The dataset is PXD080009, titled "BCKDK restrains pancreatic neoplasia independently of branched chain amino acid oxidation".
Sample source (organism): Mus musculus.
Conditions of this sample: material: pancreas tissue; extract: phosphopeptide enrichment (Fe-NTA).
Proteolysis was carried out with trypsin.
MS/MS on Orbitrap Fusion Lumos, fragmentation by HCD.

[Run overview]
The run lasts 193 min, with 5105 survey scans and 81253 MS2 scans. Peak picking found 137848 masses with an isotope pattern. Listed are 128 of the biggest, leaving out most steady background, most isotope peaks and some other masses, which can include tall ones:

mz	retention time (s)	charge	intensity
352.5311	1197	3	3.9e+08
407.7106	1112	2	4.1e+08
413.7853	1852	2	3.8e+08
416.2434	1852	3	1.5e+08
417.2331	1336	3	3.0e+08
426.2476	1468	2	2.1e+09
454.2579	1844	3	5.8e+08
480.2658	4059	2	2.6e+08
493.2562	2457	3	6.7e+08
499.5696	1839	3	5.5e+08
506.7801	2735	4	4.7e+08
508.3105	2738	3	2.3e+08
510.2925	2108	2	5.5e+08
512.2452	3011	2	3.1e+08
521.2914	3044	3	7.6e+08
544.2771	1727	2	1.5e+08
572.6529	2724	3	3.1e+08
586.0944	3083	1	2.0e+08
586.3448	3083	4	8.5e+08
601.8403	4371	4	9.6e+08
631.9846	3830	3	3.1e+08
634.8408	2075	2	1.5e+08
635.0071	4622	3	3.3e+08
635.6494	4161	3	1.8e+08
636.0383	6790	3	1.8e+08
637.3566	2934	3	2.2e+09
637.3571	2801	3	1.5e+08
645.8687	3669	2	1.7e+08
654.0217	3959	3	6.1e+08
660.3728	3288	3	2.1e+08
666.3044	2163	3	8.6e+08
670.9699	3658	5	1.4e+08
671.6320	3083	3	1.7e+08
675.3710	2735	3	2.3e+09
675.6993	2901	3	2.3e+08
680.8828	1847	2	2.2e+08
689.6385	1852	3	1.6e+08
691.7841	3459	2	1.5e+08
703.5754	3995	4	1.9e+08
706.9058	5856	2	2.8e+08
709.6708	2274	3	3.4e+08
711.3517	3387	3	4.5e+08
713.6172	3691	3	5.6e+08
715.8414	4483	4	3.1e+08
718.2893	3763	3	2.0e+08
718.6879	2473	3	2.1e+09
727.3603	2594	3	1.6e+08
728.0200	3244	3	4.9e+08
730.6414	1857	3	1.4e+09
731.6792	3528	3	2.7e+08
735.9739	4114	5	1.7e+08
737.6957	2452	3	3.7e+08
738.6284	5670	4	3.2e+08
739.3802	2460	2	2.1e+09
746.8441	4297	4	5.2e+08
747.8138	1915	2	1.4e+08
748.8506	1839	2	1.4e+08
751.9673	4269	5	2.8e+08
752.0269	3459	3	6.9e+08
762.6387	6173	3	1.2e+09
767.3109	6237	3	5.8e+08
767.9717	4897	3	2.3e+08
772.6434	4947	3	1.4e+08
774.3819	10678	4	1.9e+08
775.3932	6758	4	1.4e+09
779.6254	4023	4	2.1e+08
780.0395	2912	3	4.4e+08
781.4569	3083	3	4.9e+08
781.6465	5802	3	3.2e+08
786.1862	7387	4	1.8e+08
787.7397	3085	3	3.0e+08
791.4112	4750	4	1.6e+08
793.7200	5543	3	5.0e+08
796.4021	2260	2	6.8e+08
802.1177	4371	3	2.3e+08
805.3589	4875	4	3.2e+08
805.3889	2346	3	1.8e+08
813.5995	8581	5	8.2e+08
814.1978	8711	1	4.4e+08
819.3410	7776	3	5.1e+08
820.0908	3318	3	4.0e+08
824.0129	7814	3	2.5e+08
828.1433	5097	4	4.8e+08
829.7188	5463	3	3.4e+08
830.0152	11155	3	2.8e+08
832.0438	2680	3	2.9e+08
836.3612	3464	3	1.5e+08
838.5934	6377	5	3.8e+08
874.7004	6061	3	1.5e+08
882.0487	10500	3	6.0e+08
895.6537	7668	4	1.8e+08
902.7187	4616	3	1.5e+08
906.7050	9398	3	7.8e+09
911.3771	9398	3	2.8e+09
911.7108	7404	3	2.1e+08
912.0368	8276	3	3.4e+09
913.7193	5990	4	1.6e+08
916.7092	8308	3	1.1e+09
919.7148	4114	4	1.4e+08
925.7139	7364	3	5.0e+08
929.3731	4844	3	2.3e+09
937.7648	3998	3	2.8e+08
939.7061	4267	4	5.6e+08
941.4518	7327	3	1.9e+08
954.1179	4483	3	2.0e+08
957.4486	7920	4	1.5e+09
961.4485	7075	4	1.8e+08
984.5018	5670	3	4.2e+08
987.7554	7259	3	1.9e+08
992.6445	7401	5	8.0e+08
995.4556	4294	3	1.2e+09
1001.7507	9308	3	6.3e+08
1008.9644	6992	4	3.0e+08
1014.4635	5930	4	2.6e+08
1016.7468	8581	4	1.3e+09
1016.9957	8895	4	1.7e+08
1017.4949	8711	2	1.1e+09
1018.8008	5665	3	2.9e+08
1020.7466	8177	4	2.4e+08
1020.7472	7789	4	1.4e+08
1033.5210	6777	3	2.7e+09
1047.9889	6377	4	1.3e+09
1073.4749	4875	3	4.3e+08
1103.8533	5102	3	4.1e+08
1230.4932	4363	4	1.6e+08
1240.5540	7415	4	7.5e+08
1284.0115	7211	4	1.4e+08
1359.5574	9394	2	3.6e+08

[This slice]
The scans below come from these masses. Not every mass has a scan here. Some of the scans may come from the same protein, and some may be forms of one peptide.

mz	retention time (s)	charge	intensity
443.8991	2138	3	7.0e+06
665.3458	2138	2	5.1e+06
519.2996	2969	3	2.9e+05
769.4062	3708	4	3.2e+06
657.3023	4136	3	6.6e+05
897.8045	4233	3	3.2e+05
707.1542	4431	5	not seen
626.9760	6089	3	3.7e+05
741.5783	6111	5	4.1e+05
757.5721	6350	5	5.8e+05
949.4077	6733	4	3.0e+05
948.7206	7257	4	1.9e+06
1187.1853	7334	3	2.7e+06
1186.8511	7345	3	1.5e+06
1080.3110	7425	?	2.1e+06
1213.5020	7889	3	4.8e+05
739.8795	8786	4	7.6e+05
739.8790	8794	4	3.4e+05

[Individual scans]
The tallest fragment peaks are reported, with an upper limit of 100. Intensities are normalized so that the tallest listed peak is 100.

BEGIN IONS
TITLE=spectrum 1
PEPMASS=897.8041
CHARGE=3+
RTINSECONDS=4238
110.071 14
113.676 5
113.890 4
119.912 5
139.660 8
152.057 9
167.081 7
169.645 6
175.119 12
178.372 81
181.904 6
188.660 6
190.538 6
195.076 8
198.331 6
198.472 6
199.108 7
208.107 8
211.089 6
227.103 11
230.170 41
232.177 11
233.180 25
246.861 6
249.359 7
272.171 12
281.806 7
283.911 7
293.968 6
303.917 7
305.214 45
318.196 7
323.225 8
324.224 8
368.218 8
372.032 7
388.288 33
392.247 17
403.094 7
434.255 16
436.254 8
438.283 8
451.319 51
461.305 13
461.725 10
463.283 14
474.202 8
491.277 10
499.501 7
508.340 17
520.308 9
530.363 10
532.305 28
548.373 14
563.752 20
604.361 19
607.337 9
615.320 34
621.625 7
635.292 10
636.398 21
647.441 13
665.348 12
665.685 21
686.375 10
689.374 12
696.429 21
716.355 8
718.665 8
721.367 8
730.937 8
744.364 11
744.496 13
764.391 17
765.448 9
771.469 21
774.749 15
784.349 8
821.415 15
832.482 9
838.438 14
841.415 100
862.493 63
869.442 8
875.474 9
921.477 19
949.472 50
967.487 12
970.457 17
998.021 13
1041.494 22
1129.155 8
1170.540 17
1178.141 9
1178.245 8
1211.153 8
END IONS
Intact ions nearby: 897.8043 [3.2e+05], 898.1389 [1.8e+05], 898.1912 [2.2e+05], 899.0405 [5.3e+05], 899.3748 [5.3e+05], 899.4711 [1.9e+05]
Top hit: (tmtpro)-EGLC(cam)GQPSS(ph)PK(tmtpro)PEGAGK(tmtpro)
Estimated probability: 95%
From: TNFAIP3-interacting protein 1 (Tnip1, Q9WUU8)
Labelled peaks: 862.493 -> y6, 451.319 -> y1, 949.472 -> b6, 305.214 -> intact tag, 636.398 -> y4, 696.429 -> y8^2+, 921.477 -> a6, 604.361 -> b3, 508.340 -> y2, 764.391 -> b4, 434.255 -> b1, 821.415 -> b5, 463.283 -> a2, 491.277 -> b2, 765.448 -> y5, 730.937 -> y9-H3PO4^2+

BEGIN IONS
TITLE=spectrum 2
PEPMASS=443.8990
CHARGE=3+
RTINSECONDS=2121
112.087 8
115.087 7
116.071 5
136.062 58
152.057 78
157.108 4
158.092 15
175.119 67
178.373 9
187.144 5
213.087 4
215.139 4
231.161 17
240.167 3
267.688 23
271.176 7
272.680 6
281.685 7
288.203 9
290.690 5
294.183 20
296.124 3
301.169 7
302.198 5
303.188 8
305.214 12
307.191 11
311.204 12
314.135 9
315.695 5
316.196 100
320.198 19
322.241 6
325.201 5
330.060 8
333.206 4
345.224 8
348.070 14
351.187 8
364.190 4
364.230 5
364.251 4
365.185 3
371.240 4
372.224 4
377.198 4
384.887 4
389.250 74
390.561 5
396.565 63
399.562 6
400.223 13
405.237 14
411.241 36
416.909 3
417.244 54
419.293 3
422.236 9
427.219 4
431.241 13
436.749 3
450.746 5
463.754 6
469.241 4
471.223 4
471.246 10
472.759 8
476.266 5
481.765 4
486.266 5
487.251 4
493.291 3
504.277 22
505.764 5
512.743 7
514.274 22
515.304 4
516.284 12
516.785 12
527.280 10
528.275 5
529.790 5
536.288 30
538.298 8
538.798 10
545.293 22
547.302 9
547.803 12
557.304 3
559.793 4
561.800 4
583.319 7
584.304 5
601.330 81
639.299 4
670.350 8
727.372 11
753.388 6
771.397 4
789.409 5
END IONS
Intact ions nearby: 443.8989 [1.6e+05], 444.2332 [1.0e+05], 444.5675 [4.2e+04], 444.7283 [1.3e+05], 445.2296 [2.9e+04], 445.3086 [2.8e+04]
Top hit: (tmtpro)-RTS(ph)PDTLR
Estimated probability: 95%
From: Serine/arginine-rich splicing factor 2 (Srsf2, Q62093)
Labelled peaks: 316.196 -> b3-H3PO4^2+, 601.330 -> y5, 389.250 -> y3, 175.119 -> y1, 411.241 -> prec-H3PO4^3+, 504.277 -> y4, 231.161 -> b1^2+, 158.092 -> y1-NH3, 305.214 -> intact tag, 288.203 -> y2, 314.135 -> int. PDT, 422.236 -> b5-H3PO4^2+, 112.087 -> immonium R-NH3, 670.350 -> y6-H3PO4, 472.759 -> b6-H3PO4^2+, 271.176 -> y2-NH3, 583.319 -> y5-H2O, 301.169 -> y5^2+, 512.743 -> b6-H2O^2+, 281.685 -> b2^2+, 272.680 -> b2-H2O^2+, 584.304 -> y5-NH3, 486.266 -> y4-H2O, 427.219 -> int. PDTL, 771.397 -> y7-H3PO4, 157.108 -> y1-H2O, 372.224 -> y3-NH3, 471.223 -> b5^2+, 487.251 -> y4-NH3, 371.240 -> y3-H2O, 365.185 -> b3^2+, 296.124 -> int. PDT-H2O

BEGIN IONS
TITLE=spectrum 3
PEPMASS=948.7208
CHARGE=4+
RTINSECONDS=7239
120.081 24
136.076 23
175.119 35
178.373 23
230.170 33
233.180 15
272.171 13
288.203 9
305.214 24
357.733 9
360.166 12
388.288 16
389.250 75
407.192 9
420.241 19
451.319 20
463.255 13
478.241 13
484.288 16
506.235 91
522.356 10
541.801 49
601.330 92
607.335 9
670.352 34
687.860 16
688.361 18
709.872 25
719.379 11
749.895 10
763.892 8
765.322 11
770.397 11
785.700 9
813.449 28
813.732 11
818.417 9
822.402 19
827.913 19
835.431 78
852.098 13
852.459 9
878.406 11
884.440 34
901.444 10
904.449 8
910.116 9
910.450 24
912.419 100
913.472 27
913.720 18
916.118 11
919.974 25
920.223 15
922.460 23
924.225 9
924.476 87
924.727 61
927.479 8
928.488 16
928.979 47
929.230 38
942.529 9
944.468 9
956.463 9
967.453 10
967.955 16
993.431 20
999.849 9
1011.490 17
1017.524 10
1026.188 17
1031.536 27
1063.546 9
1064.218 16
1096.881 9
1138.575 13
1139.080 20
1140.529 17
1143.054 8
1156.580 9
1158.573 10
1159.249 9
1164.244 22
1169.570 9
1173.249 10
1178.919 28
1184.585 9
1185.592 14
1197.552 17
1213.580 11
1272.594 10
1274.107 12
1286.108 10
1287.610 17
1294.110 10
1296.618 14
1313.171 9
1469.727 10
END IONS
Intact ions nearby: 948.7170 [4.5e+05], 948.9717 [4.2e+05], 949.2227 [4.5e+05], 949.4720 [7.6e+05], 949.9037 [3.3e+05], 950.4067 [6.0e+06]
Top hit: (ac)-SYGRPPPDVEGMTSLK(tmtpro)VDNLT(ph)YRTSPDTLR
Estimated probability: 40%
Other contenders: (ac)-SYGRPPPDVEGMTSLK(tmtpro)VDNLTYRTS(ph)PDTLR (prob. 35%); (ac)-SYGRPPPDVEGMTSLK(tmtpro)VDNLTYRT(ph)SPDTLR (prob. 15%)
The peaks do not settle the modification site.
From: Serine/arginine-rich splicing factor 2 (Srsf2, Q62093)
Labelled peaks (first sequence): 912.419 -> b8, 601.330 -> y5, 506.235 -> b4, 389.250 -> y3, 175.119 -> y1, 670.352 -> y6-H2O, 1031.536 -> b16^2+, 709.872 -> y12-H3PO4^2+, 305.214 -> intact tag, 136.076 -> immonium Y, 1139.080 -> b18^2+ iso1, 688.361 -> y6, 1197.552 -> b11, 1140.529 -> b10, 1011.490 -> b9, 928.488 -> y8-NH3, 478.241 -> a4, 1138.575 -> b18^2+, 407.192 -> int. PPPD, 924.225 -> prec-H3PO4^4+, 288.203 -> y2, 944.468 -> prec-NH3^4+

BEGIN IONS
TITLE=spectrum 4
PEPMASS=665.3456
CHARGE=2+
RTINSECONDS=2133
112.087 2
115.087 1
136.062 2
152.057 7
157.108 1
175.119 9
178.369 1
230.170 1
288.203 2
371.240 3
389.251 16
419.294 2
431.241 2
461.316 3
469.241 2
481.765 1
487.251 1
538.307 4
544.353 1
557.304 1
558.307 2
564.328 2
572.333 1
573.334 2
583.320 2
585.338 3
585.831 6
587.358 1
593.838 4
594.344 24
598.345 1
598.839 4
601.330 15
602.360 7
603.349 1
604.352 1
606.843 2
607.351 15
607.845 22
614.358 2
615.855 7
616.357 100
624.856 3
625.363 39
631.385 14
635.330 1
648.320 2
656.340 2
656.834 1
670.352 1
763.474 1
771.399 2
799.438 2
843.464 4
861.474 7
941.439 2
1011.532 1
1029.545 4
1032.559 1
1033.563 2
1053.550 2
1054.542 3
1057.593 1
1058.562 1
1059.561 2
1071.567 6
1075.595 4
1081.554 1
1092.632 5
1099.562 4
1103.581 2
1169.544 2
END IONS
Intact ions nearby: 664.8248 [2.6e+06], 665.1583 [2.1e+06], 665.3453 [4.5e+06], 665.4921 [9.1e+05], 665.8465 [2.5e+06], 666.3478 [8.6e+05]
The same neutral mass as scan 2, in a different charge state and at about the same time. The peaks in common include that scan's y1, y2, y3 and y5.
Top hit: (tmtpro)-RTS(ph)PDTLR
Estimated probability: 95%
From: Serine/arginine-rich splicing factor 2 (Srsf2, Q62093)
Labelled peaks: 616.357 -> prec-H3PO4^2+, 389.251 -> y3, 601.330 -> y5, 631.385 -> b3-H3PO4, 175.119 -> y1, 843.464 -> b5-H3PO4, 371.240 -> y3-H2O, 461.316 -> b1, 656.340 -> prec-H2O^2+, 112.087 -> immonium R-NH3, 288.203 -> y2, 771.399 -> y7-H3PO4, 941.439 -> b5, 583.320 -> y5-H2O, 670.352 -> y6-H3PO4, 157.108 -> y1-H2O, 544.353 -> b2-H2O, 656.834 -> prec-NH3^2+, 487.251 -> y4-NH3, 1057.593 -> b7-H3PO4

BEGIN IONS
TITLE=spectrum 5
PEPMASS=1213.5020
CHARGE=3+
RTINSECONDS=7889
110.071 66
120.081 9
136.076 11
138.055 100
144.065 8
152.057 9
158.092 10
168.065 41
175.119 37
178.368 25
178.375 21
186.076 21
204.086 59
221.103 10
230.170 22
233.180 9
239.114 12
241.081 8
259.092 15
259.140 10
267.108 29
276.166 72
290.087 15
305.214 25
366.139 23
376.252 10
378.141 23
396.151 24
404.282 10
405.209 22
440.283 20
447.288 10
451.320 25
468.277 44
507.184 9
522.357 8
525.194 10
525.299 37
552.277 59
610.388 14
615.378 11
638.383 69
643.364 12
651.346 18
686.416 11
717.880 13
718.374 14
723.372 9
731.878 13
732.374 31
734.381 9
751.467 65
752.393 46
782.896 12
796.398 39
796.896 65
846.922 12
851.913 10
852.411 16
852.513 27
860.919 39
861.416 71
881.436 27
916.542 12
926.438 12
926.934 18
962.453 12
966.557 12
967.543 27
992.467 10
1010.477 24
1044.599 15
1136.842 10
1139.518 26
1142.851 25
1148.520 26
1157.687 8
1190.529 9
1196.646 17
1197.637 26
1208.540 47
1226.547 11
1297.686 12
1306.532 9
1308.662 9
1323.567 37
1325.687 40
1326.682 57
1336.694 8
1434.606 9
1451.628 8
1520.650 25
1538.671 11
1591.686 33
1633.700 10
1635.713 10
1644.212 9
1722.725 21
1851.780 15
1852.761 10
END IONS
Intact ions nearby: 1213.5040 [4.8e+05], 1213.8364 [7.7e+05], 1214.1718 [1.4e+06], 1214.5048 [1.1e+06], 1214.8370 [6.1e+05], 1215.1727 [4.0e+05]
Top hit: (tmtpro)-YGLLTNTEEHEEMAS(ph)QDS(ph)EEETVFETR
Estimated probability: 99%
From: Protein FAM174C (Fam174c, Q9DAZ5)
Labelled peaks: 276.166 -> y2, 861.416 -> b12^2+ iso1, 638.383 -> b3, 110.071 -> immonium H, 796.896 -> b11^2+ iso1, 751.467 -> b4, 552.277 -> y4, 1326.682 -> b9 iso1, 1208.540 -> y10-H3PO4, 752.393 -> y6, 468.277 -> b1, 1325.687 -> b9, 796.398 -> b11^2+, 860.919 -> b12^2+, 1323.567 -> y11-H3PO4, 175.119 -> y1, 525.299 -> b2, 267.108 -> int. EH, 881.436 -> y7, 852.513 -> b5, 1139.518 -> y9, 305.214 -> intact tag, 396.151 -> int. EEH, 1010.477 -> y8, 378.141 -> int. EEH-H2O, 405.209 -> y3, 440.283 -> a1, 651.346 -> y5, 926.934 -> b13^2+ iso1, 1196.646 -> b8, 852.411 -> b12-NH3^2+, 259.092 -> int. EE, 610.388 -> a3, 731.878 -> b10^2+, 966.557 -> b6, 239.114 -> int. EH-CO, 926.438 -> b13^2+, 1297.686 -> a9, 136.076 -> immonium Y, 158.092 -> y1-NH3, 992.467 -> y8-H2O, 525.194 -> int. EEHE, 259.140 -> y2-NH3, 851.913 -> b12-H2O^2+, 1308.662 -> b9-NH3, 734.381 -> y6-H2O, 120.081 -> immonium F, 241.081 -> int. EE-H2O, 1451.628 -> y12-H3PO4

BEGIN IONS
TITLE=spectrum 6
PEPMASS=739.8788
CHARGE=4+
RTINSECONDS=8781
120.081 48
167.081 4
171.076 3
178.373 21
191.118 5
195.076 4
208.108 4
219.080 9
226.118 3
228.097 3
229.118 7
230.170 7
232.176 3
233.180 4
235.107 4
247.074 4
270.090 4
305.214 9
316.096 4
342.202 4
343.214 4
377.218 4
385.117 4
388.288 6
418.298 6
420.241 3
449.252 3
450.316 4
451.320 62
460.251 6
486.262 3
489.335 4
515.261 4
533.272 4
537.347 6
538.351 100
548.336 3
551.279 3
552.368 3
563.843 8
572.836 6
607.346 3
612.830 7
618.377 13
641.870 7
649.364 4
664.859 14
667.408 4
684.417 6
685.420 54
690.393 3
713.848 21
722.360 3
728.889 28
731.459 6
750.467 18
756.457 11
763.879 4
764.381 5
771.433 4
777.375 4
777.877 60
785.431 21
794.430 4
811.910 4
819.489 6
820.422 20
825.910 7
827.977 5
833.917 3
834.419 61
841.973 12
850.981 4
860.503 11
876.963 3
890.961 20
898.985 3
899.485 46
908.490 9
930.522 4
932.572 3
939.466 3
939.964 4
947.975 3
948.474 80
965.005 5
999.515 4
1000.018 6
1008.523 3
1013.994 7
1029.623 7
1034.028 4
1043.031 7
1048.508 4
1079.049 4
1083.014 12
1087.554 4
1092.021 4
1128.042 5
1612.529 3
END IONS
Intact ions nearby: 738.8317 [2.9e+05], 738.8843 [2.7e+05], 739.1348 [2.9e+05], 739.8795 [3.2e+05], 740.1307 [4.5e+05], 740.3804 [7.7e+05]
Top hit: (tmtpro)-LAELEQRS(ph)DQLLDMSSAFSK(tmtpro)
Estimated probability: 99%
From: Vesicle-associated membrane protein 5 (Vamp5, Q9Z2P8)
Labelled peaks: 538.351 -> y2, 948.474 -> b13^2+, 451.320 -> y1, 834.419 -> b11^2+, 777.877 -> b10^2+, 685.420 -> y3, 120.081 -> immonium F, 899.485 -> b13-H3PO4^2+, 728.889 -> b10-H3PO4^2+, 713.848 -> b9^2+, 785.431 -> b11-H3PO4^2+, 890.961 -> b12^2+, 664.859 -> b9-H3PO4^2+, 618.377 -> b3, 841.973 -> b12-H3PO4^2+, 756.457 -> y4, 860.503 -> b5, 305.214 -> intact tag, 219.080 -> int. MS, 825.910 -> b11-NH3^2+, 229.118 -> int. LD, 1013.994 -> b14^2+, 418.298 -> b1, 572.836 -> b7^2+, 731.459 -> b4, 1000.018 -> y15-H3PO4^2+, 1128.042 -> b17-NH3^2+, 965.005 -> b14-H3PO4^2+, 489.335 -> b2, 939.964 -> b13-NH3^2+, 235.107 -> int. FS, 667.408 -> y3-H2O, 343.214 -> y3^2+, 1092.021 -> b16-H2O^2+, 1087.554 -> b17-H3PO4^2+, 342.202 -> int. LLD, 930.522 -> y6, 1048.508 -> b15-H2O^2+, 247.074 -> int. DM, 607.346 -> b8-H3PO4^2+, 939.466 -> b13-H2O^2+, 1008.523 -> b15-H3PO4^2+

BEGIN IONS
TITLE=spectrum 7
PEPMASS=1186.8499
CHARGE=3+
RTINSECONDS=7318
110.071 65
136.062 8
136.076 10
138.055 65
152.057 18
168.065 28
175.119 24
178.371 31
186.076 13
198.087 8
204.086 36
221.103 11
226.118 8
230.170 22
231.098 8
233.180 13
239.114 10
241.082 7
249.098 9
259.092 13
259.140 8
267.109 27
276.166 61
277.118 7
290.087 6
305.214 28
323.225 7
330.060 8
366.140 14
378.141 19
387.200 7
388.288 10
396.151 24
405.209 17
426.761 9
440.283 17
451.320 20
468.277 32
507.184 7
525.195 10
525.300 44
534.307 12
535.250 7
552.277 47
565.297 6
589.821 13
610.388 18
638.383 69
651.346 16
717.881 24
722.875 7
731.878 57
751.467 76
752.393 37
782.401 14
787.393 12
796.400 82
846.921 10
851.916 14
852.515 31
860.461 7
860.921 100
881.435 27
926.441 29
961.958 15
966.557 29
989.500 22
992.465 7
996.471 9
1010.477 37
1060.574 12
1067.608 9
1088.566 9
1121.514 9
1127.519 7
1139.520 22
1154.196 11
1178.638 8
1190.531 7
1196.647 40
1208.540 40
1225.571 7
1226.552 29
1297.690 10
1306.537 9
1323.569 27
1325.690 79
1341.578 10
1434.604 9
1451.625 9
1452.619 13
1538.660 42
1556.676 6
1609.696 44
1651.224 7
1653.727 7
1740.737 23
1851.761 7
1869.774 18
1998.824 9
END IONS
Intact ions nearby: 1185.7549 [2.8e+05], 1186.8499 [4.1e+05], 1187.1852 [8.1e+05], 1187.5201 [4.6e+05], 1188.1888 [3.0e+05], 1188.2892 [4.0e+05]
Relative to scan 5, this peptide measures about 79.96 Da lighter. The peaks in common include scan 5's y2, y3, y4, y5, y6, y7, y8 and y9.
Top hit: (tmtpro)-YGLLTNTEEHEEMAS(ph)QDSEEETVFETR
Estimated probability: 70%
Other contenders: (tmtpro)-YGLLTNTEEHEEMASQDS(ph)EEETVFETR (prob. 25%)
The peaks do not settle the modification site.
From: Protein FAM174C (Fam174c, Q9DAZ5)
Labelled peaks (first sequence): 860.921 -> b12^2+, 796.400 -> b11^2+, 1325.690 -> b9, 751.467 -> b4, 638.383 -> b3, 110.071 -> immonium H, 276.166 -> y2, 731.878 -> b10^2+, 552.277 -> y4, 1609.696 -> y14-H3PO4, 525.300 -> b2, 1538.660 -> y13-H3PO4, 1196.647 -> b8, 1208.540 -> y10-H2O, 1010.477 -> y8, 752.393 -> y6, 468.277 -> b1, 852.515 -> b5, 926.441 -> b13^2+, 966.557 -> b6, 1226.552 -> y10, 305.214 -> intact tag, 1323.569 -> y11-H2O, 267.109 -> int. EH, 881.435 -> y7, 175.119 -> y1, 396.151 -> int. EEH, 1740.737 -> y15-H3PO4, 1139.520 -> y9, 378.141 -> int. EEH-H2O, 1869.774 -> y16-H3PO4, 610.388 -> a3, 440.283 -> a1, 405.209 -> y3, 651.346 -> y5, 961.958 -> b14^2+, 851.916 -> b12-H2O^2+, 259.092 -> int. EE, 1452.619 -> y12-NH3, 787.393 -> b11-H2O^2+, 1154.196 -> prec-H3PO4^3+, 525.195 -> int. EEHE, 136.076 -> immonium Y, 1297.690 -> a9, 239.114 -> int. EH-CO, 1341.578 -> y11, 1451.625 -> y12-H2O, 1121.514 -> y9-H2O, 1067.608 -> b7, 1998.824 -> y17-H3PO4, 996.471 -> b15-H3PO4^2+, 249.098 -> int. EH-H2O, 1178.638 -> b8-H2O, 259.140 -> y2-NH3, 231.098 -> int. TE, 387.200 -> y3-H2O, 535.250 -> y4-NH3, 992.465 -> y8-H2O, 241.082 -> int. EE-H2O, 722.875 -> b10-H2O^2+, 277.118 -> int. FE

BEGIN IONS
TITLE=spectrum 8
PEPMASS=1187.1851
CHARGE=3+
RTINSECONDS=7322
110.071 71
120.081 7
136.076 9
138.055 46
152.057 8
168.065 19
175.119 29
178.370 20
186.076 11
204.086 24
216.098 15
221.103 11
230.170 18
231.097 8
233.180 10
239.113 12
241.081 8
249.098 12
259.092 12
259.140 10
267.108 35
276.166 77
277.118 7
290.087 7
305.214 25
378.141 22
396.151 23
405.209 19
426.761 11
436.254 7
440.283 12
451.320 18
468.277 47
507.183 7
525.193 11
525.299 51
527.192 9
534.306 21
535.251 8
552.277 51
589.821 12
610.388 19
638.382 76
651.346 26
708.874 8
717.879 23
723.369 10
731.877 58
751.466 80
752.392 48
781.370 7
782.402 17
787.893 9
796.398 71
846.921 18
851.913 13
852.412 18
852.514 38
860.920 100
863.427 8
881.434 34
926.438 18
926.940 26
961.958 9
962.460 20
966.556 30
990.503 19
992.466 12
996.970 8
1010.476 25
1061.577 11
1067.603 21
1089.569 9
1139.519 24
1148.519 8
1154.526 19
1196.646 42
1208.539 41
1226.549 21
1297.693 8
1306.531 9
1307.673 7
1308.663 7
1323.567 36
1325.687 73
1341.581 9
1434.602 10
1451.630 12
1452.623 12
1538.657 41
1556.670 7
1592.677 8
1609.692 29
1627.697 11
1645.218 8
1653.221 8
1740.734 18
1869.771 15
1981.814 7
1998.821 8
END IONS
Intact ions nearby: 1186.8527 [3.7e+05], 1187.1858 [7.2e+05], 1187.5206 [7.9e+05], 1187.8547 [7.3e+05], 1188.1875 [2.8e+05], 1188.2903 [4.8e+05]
Top hit: (tmtpro)-YGLLTNTEEHEEMASQDS(ph)EEETVFETR via the M+1 peak
Estimated probability: 85%
Other contenders: (tmtpro)-YGLLTNTEEHEEMAS(ph)QDSEEETVFETR via the M+1 peak (prob. 10%)
The peaks do not settle the modification site.
From: Protein FAM174C (Fam174c, Q9DAZ5)
Labelled peaks (first sequence): 860.920 -> b12^2+, 751.466 -> b4, 276.166 -> y2, 638.382 -> b3, 1325.687 -> b9, 796.398 -> b11^2+, 110.071 -> immonium H, 731.877 -> b10^2+, 525.299 -> b2, 552.277 -> y4, 752.392 -> y6, 468.277 -> b1, 1196.646 -> b8, 1538.657 -> y13-H3PO4, 1208.539 -> y10-H3PO4, 852.514 -> b5, 1323.567 -> y11-H3PO4, 267.108 -> int. EH, 881.434 -> y7, 966.556 -> b6, 175.119 -> y1, 1609.692 -> y14-H3PO4, 926.940 -> b13^2+ iso1, 651.346 -> y5, 1010.476 -> y8, 305.214 -> intact tag, 1139.519 -> y9, 396.151 -> int. EEH, 378.141 -> int. EEH-H2O, 1067.603 -> b7, 962.460 -> b14^2+ iso1, 610.388 -> a3, 405.209 -> y3, 1740.734 -> y15-H3PO4, 852.412 -> b12-NH3^2+, 926.438 -> b13^2+, 216.098 -> int. TN, 1869.771 -> y16-H3PO4, 851.913 -> b12-H2O^2+, 249.098 -> int. EH-H2O, 259.092 -> int. EE, 992.466 -> y8-H2O, 239.113 -> int. EH-CO, 1452.623 -> y12-H3PO4 iso1, 1451.630 -> y12-H3PO4, 440.283 -> a1, 525.193 -> int. EEHE, 723.369 -> b10-NH3^2+, 259.140 -> y2-NH3, 136.076 -> immonium Y, 527.192 -> int. HEEM, 961.958 -> b14^2+, 1297.693 -> a9, 1998.821 -> y17-H3PO4, 535.251 -> y4-NH3, 996.970 -> b15-NH3^2+, 231.097 -> int. TE, 241.081 -> int. EE-H2O, 863.427 -> y7-H2O, 120.081 -> immonium F, 1308.663 -> b9-NH3, 277.118 -> int. FE, 1307.673 -> b9-H2O

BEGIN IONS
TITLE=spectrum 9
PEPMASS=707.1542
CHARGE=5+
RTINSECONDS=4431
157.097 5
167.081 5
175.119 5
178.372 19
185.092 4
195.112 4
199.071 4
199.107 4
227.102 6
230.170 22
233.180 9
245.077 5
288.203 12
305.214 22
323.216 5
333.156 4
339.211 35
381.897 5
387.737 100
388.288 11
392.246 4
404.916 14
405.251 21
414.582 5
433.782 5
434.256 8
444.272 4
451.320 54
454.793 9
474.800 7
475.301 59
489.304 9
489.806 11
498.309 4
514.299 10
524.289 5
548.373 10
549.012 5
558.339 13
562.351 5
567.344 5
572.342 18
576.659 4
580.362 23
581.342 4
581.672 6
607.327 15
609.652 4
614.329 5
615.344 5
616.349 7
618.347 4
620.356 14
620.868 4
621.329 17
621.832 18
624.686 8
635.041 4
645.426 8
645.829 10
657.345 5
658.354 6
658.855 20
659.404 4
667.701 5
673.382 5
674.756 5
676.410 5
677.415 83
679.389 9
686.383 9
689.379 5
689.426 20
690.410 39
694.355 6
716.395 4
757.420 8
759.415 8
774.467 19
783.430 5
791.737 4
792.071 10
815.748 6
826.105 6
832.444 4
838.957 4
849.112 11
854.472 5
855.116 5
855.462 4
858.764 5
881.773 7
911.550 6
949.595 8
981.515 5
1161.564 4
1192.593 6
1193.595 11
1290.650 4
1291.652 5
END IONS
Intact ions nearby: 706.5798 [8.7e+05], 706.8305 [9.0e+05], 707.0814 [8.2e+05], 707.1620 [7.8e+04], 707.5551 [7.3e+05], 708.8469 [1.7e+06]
Top hit: (tmtpro)-EAPSPEDNVYFGTTSDDSDIVTLEPPK(tmtpro)
Estimated probability: 75%
From: Cell cycle progression protein 1 (Ccpg1, Q640L3), if the peptide is right
Labelled peaks: 387.737 -> y4^2+, 451.320 -> y1, 305.214 -> intact tag, 774.467 -> y4, 548.373 -> y2, 645.426 -> y3, 434.256 -> b1, 759.415 -> y11^2+, 689.379 -> b4, 323.216 -> y3^2+

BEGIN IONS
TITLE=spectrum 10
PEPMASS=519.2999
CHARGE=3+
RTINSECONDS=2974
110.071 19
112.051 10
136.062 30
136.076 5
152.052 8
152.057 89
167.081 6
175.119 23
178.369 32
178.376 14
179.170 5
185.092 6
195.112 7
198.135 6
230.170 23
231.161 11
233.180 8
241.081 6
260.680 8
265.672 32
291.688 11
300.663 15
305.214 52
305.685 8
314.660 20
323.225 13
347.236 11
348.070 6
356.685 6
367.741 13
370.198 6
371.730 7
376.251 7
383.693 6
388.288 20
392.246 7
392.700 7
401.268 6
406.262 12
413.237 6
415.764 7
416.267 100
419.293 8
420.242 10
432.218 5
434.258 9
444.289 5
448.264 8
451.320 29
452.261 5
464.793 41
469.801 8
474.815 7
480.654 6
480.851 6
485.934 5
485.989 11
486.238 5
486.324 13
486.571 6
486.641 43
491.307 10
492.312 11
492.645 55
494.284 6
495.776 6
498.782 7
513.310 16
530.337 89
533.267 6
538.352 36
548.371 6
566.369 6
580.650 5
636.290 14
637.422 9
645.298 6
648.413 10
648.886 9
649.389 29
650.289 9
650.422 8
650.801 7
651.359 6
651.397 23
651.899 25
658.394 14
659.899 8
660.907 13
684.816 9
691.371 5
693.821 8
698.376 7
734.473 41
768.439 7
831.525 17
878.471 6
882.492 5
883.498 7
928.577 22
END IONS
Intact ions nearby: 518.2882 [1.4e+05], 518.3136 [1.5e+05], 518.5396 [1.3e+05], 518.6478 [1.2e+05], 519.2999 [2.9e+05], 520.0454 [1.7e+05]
Top hit: (tmtpro)-RS(ph)PPPVSK(tmtpro)
Estimated probability: 99%
From: Serine/arginine-rich splicing factor 2 (Srsf2, Q62093)
Labelled peaks: 416.267 -> y5^2+, 530.337 -> b2-H3PO4, 305.214 -> intact tag, 486.641 -> prec-H3PO4^3+, 734.473 -> y4, 464.793 -> y6^2+, 538.352 -> y2, 265.672 -> b2-H3PO4^2+, 451.320 -> y1, 928.577 -> y6, 314.660 -> b2^2+, 831.525 -> y5, 367.741 -> y4^2+, 231.161 -> b1^2+, 637.422 -> y3

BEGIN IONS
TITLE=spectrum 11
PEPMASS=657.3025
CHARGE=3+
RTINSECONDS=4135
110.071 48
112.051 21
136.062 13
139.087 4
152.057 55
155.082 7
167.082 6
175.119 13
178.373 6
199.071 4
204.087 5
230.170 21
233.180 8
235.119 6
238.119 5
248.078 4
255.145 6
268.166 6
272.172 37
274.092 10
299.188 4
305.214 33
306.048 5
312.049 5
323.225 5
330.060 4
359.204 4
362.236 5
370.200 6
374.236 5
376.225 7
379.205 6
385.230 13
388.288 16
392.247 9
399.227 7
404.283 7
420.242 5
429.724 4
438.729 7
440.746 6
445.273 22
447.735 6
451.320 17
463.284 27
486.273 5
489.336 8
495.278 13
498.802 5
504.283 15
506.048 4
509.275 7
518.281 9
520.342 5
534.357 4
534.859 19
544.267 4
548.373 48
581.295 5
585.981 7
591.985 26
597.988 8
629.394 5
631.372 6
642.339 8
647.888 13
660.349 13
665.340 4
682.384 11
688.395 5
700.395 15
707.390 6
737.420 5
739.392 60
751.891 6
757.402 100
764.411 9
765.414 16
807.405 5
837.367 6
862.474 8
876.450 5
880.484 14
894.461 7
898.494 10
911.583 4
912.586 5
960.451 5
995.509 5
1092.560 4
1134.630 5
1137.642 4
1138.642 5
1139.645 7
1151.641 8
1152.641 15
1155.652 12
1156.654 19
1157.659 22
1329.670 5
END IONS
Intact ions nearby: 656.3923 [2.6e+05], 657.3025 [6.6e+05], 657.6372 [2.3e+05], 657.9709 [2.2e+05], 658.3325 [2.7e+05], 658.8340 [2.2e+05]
Top hit: (tmtpro)-SAPAS(ph)PT(ph)HPGLMSPR
Estimated probability: 55%
Other contenders: (tmtpro)-SAPAS(ph)PTHPGLMS(ph)PR (prob. 40%)
The peaks do not settle the modification site.
From: Forkhead box protein K1 (Foxk1, P42128)
Labelled peaks (first sequence): 757.402 -> y7, 739.392 -> y7-H2O, 110.071 -> immonium H, 272.172 -> y2, 305.214 -> intact tag, 463.284 -> b2, 445.273 -> b2-H2O, 700.395 -> b5-H3PO4, 175.119 -> y1, 660.349 -> y6, 392.247 -> b1, 642.339 -> y6-H2O, 438.729 -> y8-H2O^2+, 894.461 -> y8, 255.145 -> y2-NH3, 268.166 -> int. PGL, 379.205 -> y7^2+, 631.372 -> b4, 447.735 -> y8^2+, 370.200 -> y7-H2O^2+, 876.450 -> y8-H2O, 359.204 -> y3

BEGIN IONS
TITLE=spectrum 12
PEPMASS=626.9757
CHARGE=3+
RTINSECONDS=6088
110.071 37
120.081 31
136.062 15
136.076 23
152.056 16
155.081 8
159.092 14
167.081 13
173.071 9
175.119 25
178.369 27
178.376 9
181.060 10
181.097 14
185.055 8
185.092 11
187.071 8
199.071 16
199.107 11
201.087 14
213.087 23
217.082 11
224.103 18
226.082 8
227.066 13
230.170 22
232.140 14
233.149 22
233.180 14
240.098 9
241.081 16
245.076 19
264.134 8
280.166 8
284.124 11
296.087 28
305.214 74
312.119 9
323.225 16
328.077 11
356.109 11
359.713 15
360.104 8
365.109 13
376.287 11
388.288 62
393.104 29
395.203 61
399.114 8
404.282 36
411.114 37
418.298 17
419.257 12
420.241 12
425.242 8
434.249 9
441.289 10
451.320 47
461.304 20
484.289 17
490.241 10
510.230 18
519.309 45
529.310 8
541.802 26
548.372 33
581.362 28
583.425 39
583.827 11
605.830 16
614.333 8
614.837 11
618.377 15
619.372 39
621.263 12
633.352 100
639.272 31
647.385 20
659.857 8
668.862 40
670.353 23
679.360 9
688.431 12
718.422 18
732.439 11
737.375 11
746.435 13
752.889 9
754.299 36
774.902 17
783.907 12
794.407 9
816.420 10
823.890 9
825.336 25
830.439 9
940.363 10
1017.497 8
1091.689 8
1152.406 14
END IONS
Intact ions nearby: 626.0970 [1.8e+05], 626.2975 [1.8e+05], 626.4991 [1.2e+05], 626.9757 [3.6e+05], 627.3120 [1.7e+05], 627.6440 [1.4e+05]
Top hit: (tmtpro)-VDNLTYRTS(ph)PDTL
Estimated probability: 90%
Other contenders: (tmtpro)-VDNLTYRT(ph)SPDTL (prob. 5%)
The peaks do not settle the modification site.
From: Serine/arginine-rich splicing factor 2 (Srsf2, Q62093)
Labelled peaks (first sequence): 633.352 -> b3, 305.214 -> intact tag, 519.309 -> b2, 668.862 -> b9-H3PO4^2+, 404.282 -> b1, 136.076 -> immonium Y, 233.149 -> y2, 774.902 -> b11-H3PO4^2+, 746.435 -> b4, 376.287 -> a1, 583.827 -> b7^2+, 823.890 -> b11^2+

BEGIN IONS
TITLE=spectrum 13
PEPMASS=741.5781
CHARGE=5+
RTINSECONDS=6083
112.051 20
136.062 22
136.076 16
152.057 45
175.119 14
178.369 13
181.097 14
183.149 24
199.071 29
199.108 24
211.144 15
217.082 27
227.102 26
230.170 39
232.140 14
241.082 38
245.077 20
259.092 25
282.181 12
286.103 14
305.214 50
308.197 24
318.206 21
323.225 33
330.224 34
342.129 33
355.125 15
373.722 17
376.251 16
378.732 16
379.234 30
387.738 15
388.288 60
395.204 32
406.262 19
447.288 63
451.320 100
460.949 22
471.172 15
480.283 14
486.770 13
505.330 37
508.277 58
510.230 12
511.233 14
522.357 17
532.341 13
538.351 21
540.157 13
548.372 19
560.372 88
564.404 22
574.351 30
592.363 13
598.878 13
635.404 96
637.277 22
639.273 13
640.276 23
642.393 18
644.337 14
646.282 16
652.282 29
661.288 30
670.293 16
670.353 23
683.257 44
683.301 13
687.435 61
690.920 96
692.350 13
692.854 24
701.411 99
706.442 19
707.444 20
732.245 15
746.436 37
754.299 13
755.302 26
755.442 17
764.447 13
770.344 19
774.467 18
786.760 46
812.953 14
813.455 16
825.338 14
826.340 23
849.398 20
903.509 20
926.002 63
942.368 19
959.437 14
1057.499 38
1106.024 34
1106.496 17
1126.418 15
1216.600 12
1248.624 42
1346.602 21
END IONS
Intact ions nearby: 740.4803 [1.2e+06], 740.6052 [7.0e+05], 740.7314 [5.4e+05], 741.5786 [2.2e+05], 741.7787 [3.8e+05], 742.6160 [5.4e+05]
Top hit: (tmtpro)-TVSIS(ph)ESEEPPLAEPEDEPSK(tmtpro)EPSK(tmtpro)
Estimated probability: 80%
Other contenders: (tmtpro)-TVS(ph)ISESEEPPLAEPEDEPSK(tmtpro)EPSK(tmtpro) (prob. 20%)
The peaks do not settle the modification site.
From: Cell cycle progression protein 1 (Ccpg1, Q640L3)
Labelled peaks (first sequence): 451.320 -> y1, 690.920 -> y7^2+, 635.404 -> y3, 926.002 -> y11^2+, 687.435 -> b4-H2O, 508.277 -> int. PPLAE, 305.214 -> intact tag, 786.760 -> y16^3+, 1248.624 -> b9-H3PO4, 746.436 -> y4-H2O, 505.330 -> b2, 342.129 -> int. PED, 379.234 -> int. PPLA, 574.351 -> b3-H2O, 308.197 -> int. PPL, 460.949 -> y7^3+, 538.351 -> y2, 1346.602 -> b9, 318.206 -> y3^2+, 903.509 -> b6-H3PO4, 406.262 -> b1, 774.467 -> b5-H3PO4, 642.393 -> y6^2+, 755.442 -> y8^2+, 373.722 -> y4-H2O^2+, 813.455 -> y9^2+ iso1, 471.172 -> int. EPED, 812.953 -> y9^2+, 598.878 -> y5^2+, 592.363 -> b3, 764.447 -> y4, 282.181 -> int. PLA

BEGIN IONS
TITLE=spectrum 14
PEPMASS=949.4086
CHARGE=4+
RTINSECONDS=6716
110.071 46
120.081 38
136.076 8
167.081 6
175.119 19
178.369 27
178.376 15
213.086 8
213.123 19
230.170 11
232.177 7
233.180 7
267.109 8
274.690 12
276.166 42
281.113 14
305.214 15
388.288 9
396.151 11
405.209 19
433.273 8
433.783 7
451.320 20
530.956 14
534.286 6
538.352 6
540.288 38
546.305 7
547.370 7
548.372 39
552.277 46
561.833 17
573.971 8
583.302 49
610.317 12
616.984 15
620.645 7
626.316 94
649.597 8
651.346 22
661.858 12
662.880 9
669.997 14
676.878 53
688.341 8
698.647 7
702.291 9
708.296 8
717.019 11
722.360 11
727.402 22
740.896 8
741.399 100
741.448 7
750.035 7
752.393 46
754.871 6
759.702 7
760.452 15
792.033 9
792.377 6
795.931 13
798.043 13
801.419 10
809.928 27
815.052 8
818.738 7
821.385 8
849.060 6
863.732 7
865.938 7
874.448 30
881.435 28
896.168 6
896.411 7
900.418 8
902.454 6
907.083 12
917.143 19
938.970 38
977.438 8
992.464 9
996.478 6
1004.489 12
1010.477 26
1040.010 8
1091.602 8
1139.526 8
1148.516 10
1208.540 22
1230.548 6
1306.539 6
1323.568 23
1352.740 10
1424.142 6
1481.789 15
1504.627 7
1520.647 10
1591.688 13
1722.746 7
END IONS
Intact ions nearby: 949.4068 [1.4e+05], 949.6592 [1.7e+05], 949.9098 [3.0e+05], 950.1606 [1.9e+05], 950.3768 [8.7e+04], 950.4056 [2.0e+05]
Against scan 5, the neutral mass is about 156.12 Da heavier. The peaks in common include that scan's y2, y3, y4, y5, y6, y7, y8 and y9. Shifted by that mass, divided by the ion's charge: scan 5's b8 to 1352.740 (b9 here), b9 to 1481.789 (b10 here), b10^2+ to 809.928 (b11^2+ here), b11^2+ to 874.448 (b12^2+ here), b12^2+ to 938.970 (b13^2+ here).
Top hit: (tmtpro)-RYGLLTNTEEHEEMAS(ph)QDS(ph)EEETVFETR
Estimated probability: 99%
From: Protein FAM174C (Fam174c, Q9DAZ5)
Labelled peaks: 741.399 -> b10^2+, 626.316 -> b13^3+, 676.878 -> b9^2+, 583.302 -> b12^3+, 752.393 -> y6, 110.071 -> immonium H, 552.277 -> y4, 276.166 -> y2, 540.288 -> b11^3+, 120.081 -> immonium F, 938.970 -> b13^2+, 874.448 -> b12^2+, 881.435 -> y7, 809.928 -> b11^2+, 1010.477 -> y8, 1323.568 -> y11-H3PO4, 651.346 -> y5, 1208.540 -> y10-H3PO4, 405.209 -> y3, 175.119 -> y1, 561.833 -> b7^2+, 1481.789 -> b10, 305.214 -> intact tag, 669.997 -> b14^3+, 1004.489 -> b14^2+, 396.151 -> int. EEH, 801.419 -> b11-NH3^2+, 1352.740 -> b9, 792.033 -> b17^3+, 992.464 -> y8-H2O, 1040.010 -> b15^2+, 136.076 -> immonium Y, 1139.526 -> y9, 267.109 -> int. EH, 865.938 -> b12-NH3^2+

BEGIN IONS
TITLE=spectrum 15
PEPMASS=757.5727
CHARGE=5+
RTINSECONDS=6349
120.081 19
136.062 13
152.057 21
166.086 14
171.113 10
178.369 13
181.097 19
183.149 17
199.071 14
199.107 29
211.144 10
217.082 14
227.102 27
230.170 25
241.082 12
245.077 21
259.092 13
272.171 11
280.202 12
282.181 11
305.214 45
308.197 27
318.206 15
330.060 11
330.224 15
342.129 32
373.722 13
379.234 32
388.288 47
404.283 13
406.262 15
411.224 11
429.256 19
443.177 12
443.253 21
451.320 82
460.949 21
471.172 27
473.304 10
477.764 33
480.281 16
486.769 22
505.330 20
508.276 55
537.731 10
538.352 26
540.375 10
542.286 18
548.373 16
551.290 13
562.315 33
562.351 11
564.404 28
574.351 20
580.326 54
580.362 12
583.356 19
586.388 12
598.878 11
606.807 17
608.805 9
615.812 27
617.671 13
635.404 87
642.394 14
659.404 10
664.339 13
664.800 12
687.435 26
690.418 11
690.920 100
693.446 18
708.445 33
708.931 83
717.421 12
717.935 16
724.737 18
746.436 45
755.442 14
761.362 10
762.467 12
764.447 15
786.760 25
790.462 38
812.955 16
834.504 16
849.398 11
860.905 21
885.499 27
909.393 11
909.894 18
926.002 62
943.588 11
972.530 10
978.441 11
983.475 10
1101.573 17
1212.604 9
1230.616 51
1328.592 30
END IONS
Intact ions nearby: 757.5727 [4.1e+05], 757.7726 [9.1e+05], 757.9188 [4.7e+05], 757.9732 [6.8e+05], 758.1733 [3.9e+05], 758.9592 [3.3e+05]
Top hit: (tmtpro)-TVS(ph)IS(ph)ESEEPPLAEPEDEPSK(tmtpro)EPSK(tmtpro)
Estimated probability: 80%
Other contenders: (tmtpro)-TVS(ph)ISES(ph)EEPPLAEPEDEPSK(tmtpro)EPSK(tmtpro) (prob. 15%)
The peaks do not settle the modification site.
From: Cell cycle progression protein 1 (Ccpg1, Q640L3)
Labelled peaks (first sequence): 690.920 -> y7^2+, 635.404 -> y3, 451.320 -> y1, 926.002 -> y11^2+, 508.276 -> int. PPLAE, 305.214 -> intact tag, 746.436 -> y4-H2O, 379.234 -> int. PPLA, 342.129 -> int. PED, 1328.592 -> b9-H3PO4, 308.197 -> int. PPL, 471.172 -> int. EPED, 687.435 -> b4-H3PO4, 538.352 -> y2, 786.760 -> y16^3+, 460.949 -> y7^3+, 574.351 -> b3-H3PO4, 505.330 -> b2, 812.955 -> y9^2+, 764.447 -> y4, 318.206 -> y3^2+, 406.262 -> b1, 642.394 -> y6^2+, 755.442 -> y8^2+, 373.722 -> y4-H2O^2+, 617.671 -> y11^3+, 443.177 -> int. SEEP, 282.181 -> int. PLA, 411.224 -> int. PLAE, 598.878 -> y5^2+, 983.475 -> b6-H3PO4, 659.404 -> int. K(tmtpro)EP

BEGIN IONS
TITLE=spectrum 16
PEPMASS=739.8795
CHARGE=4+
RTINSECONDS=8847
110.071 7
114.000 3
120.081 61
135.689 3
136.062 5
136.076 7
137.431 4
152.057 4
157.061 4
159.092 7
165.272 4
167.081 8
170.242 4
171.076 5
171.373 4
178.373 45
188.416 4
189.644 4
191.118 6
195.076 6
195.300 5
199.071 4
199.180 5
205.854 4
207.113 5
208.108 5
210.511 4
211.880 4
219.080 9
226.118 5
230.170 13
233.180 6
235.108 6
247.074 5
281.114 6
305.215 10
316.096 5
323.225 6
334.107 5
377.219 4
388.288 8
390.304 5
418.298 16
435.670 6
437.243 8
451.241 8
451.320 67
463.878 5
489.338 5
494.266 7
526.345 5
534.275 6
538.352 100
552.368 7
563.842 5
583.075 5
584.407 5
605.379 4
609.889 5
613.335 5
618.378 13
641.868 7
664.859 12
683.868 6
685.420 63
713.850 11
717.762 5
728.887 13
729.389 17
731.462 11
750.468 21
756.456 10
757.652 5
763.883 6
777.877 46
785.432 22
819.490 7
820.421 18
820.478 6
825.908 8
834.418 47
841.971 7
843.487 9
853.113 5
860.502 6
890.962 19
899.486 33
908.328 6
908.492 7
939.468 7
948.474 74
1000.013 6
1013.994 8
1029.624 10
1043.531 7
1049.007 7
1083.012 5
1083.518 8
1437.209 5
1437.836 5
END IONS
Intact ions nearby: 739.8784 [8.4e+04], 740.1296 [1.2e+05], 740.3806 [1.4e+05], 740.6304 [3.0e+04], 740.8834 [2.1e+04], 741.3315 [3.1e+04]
Same precursor as scan 6. The peaks in common include that scan's b11^2+, b12^2+, b13^2+, b14^2+, y1, y2, y3 and y4.
Top hit: (tmtpro)-LAELEQRS(ph)DQLLDMSSAFSK(tmtpro)
Estimated probability: 99%
From: Vesicle-associated membrane protein 5 (Vamp5, Q9Z2P8)
Labelled peaks: 538.352 -> y2, 948.474 -> b13^2+, 451.320 -> y1, 685.420 -> y3, 120.081 -> immonium F, 834.418 -> b11^2+, 777.877 -> b10^2+, 899.486 -> b13-H3PO4^2+, 785.432 -> b11-H3PO4^2+, 890.962 -> b12^2+, 729.389 -> b10-H3PO4^2+ iso1, 418.298 -> b1, 618.378 -> b3, 728.887 -> b10-H3PO4^2+, 664.859 -> b9-H3PO4^2+, 731.462 -> b4, 713.850 -> b9^2+, 756.456 -> y4, 305.215 -> intact tag, 843.487 -> y5, 219.080 -> int. MS, 825.908 -> b11-NH3^2+, 1013.994 -> b14^2+, 939.468 -> b13-H2O^2+, 841.971 -> b12-H3PO4^2+, 1049.007 -> y15^2+, 860.502 -> b5, 235.108 -> int. FS, 1000.013 -> y15-H3PO4^2+, 247.074 -> int. DM, 334.107 -> int. DMS, 207.113 -> int. FS-CO, 316.096 -> int. DMS-H2O, 489.338 -> b2, 390.304 -> a1

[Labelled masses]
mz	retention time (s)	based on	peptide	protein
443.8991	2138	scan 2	(tmtpro)-RTS(ph)PDTLR	Srsf2
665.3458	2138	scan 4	(tmtpro)-RTS(ph)PDTLR	Srsf2
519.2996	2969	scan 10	(tmtpro)-RS(ph)PPPVSK(tmtpro)	Srsf2
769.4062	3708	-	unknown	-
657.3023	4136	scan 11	(tmtpro)-SAPAS(ph)PT(ph)HPGLMSPR (site uncertain)	Foxk1
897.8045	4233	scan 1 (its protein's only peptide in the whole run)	(tmtpro)-EGLC(cam)GQPSS(ph)PK(tmtpro)PEGAGK(tmtpro)	Tnip1 (rests on one peptide)
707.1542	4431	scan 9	(tmtpro)-EAPSPEDNVYFGTTSDDSDIVTLEPPK(tmtpro) (uncertain)	Ccpg1, if the peptide is right
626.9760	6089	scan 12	(tmtpro)-VDNLTYRTS(ph)PDTL (site uncertain)	Srsf2
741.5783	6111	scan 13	(tmtpro)-TVSIS(ph)ESEEPPLAEPEDEPSK(tmtpro)EPSK(tmtpro) (site uncertain)	Ccpg1
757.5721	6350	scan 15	(tmtpro)-TVS(ph)IS(ph)ESEEPPLAEPEDEPSK(tmtpro)EPSK(tmtpro) (site uncertain)	Ccpg1
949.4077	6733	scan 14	(tmtpro)-RYGLLTNTEEHEEMAS(ph)QDS(ph)EEETVFETR	Fam174c
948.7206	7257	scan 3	(ac)-SYGRPPPDVEGMTSLK(tmtpro)VDNLT(ph)YRTSPDTLR (site uncertain)	Srsf2
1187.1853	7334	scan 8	(tmtpro)-YGLLTNTEEHEEMASQDS(ph)EEETVFETR via the M+1 peak (site uncertain)	Fam174c
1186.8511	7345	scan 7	(tmtpro)-YGLLTNTEEHEEMAS(ph)QDSEEETVFETR (site uncertain)	Fam174c
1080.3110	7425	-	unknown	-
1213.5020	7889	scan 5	(tmtpro)-YGLLTNTEEHEEMAS(ph)QDS(ph)EEETVFETR	Fam174c
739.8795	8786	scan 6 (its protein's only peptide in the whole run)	(tmtpro)-LAELEQRS(ph)DQLLDMSSAFSK(tmtpro)	Vamp5 (rests on one peptide)
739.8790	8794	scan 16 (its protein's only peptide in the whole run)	(tmtpro)-LAELEQRS(ph)DQLLDMSSAFSK(tmtpro)	Vamp5 (rests on one peptide)

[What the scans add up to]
- Scans 2, 3, 4, 10 and 12: 4 peptides of Serine/arginine-rich splicing factor 2 (Srsf2, Q62093). These scans cover residues 2-31 and 190-197 of its 221 residues.
- Scans 5, 7, 8 and 14: 2 peptides of Protein FAM174C (Fam174c, Q9DAZ5). These scans cover residues 78-105 of its 108 residues.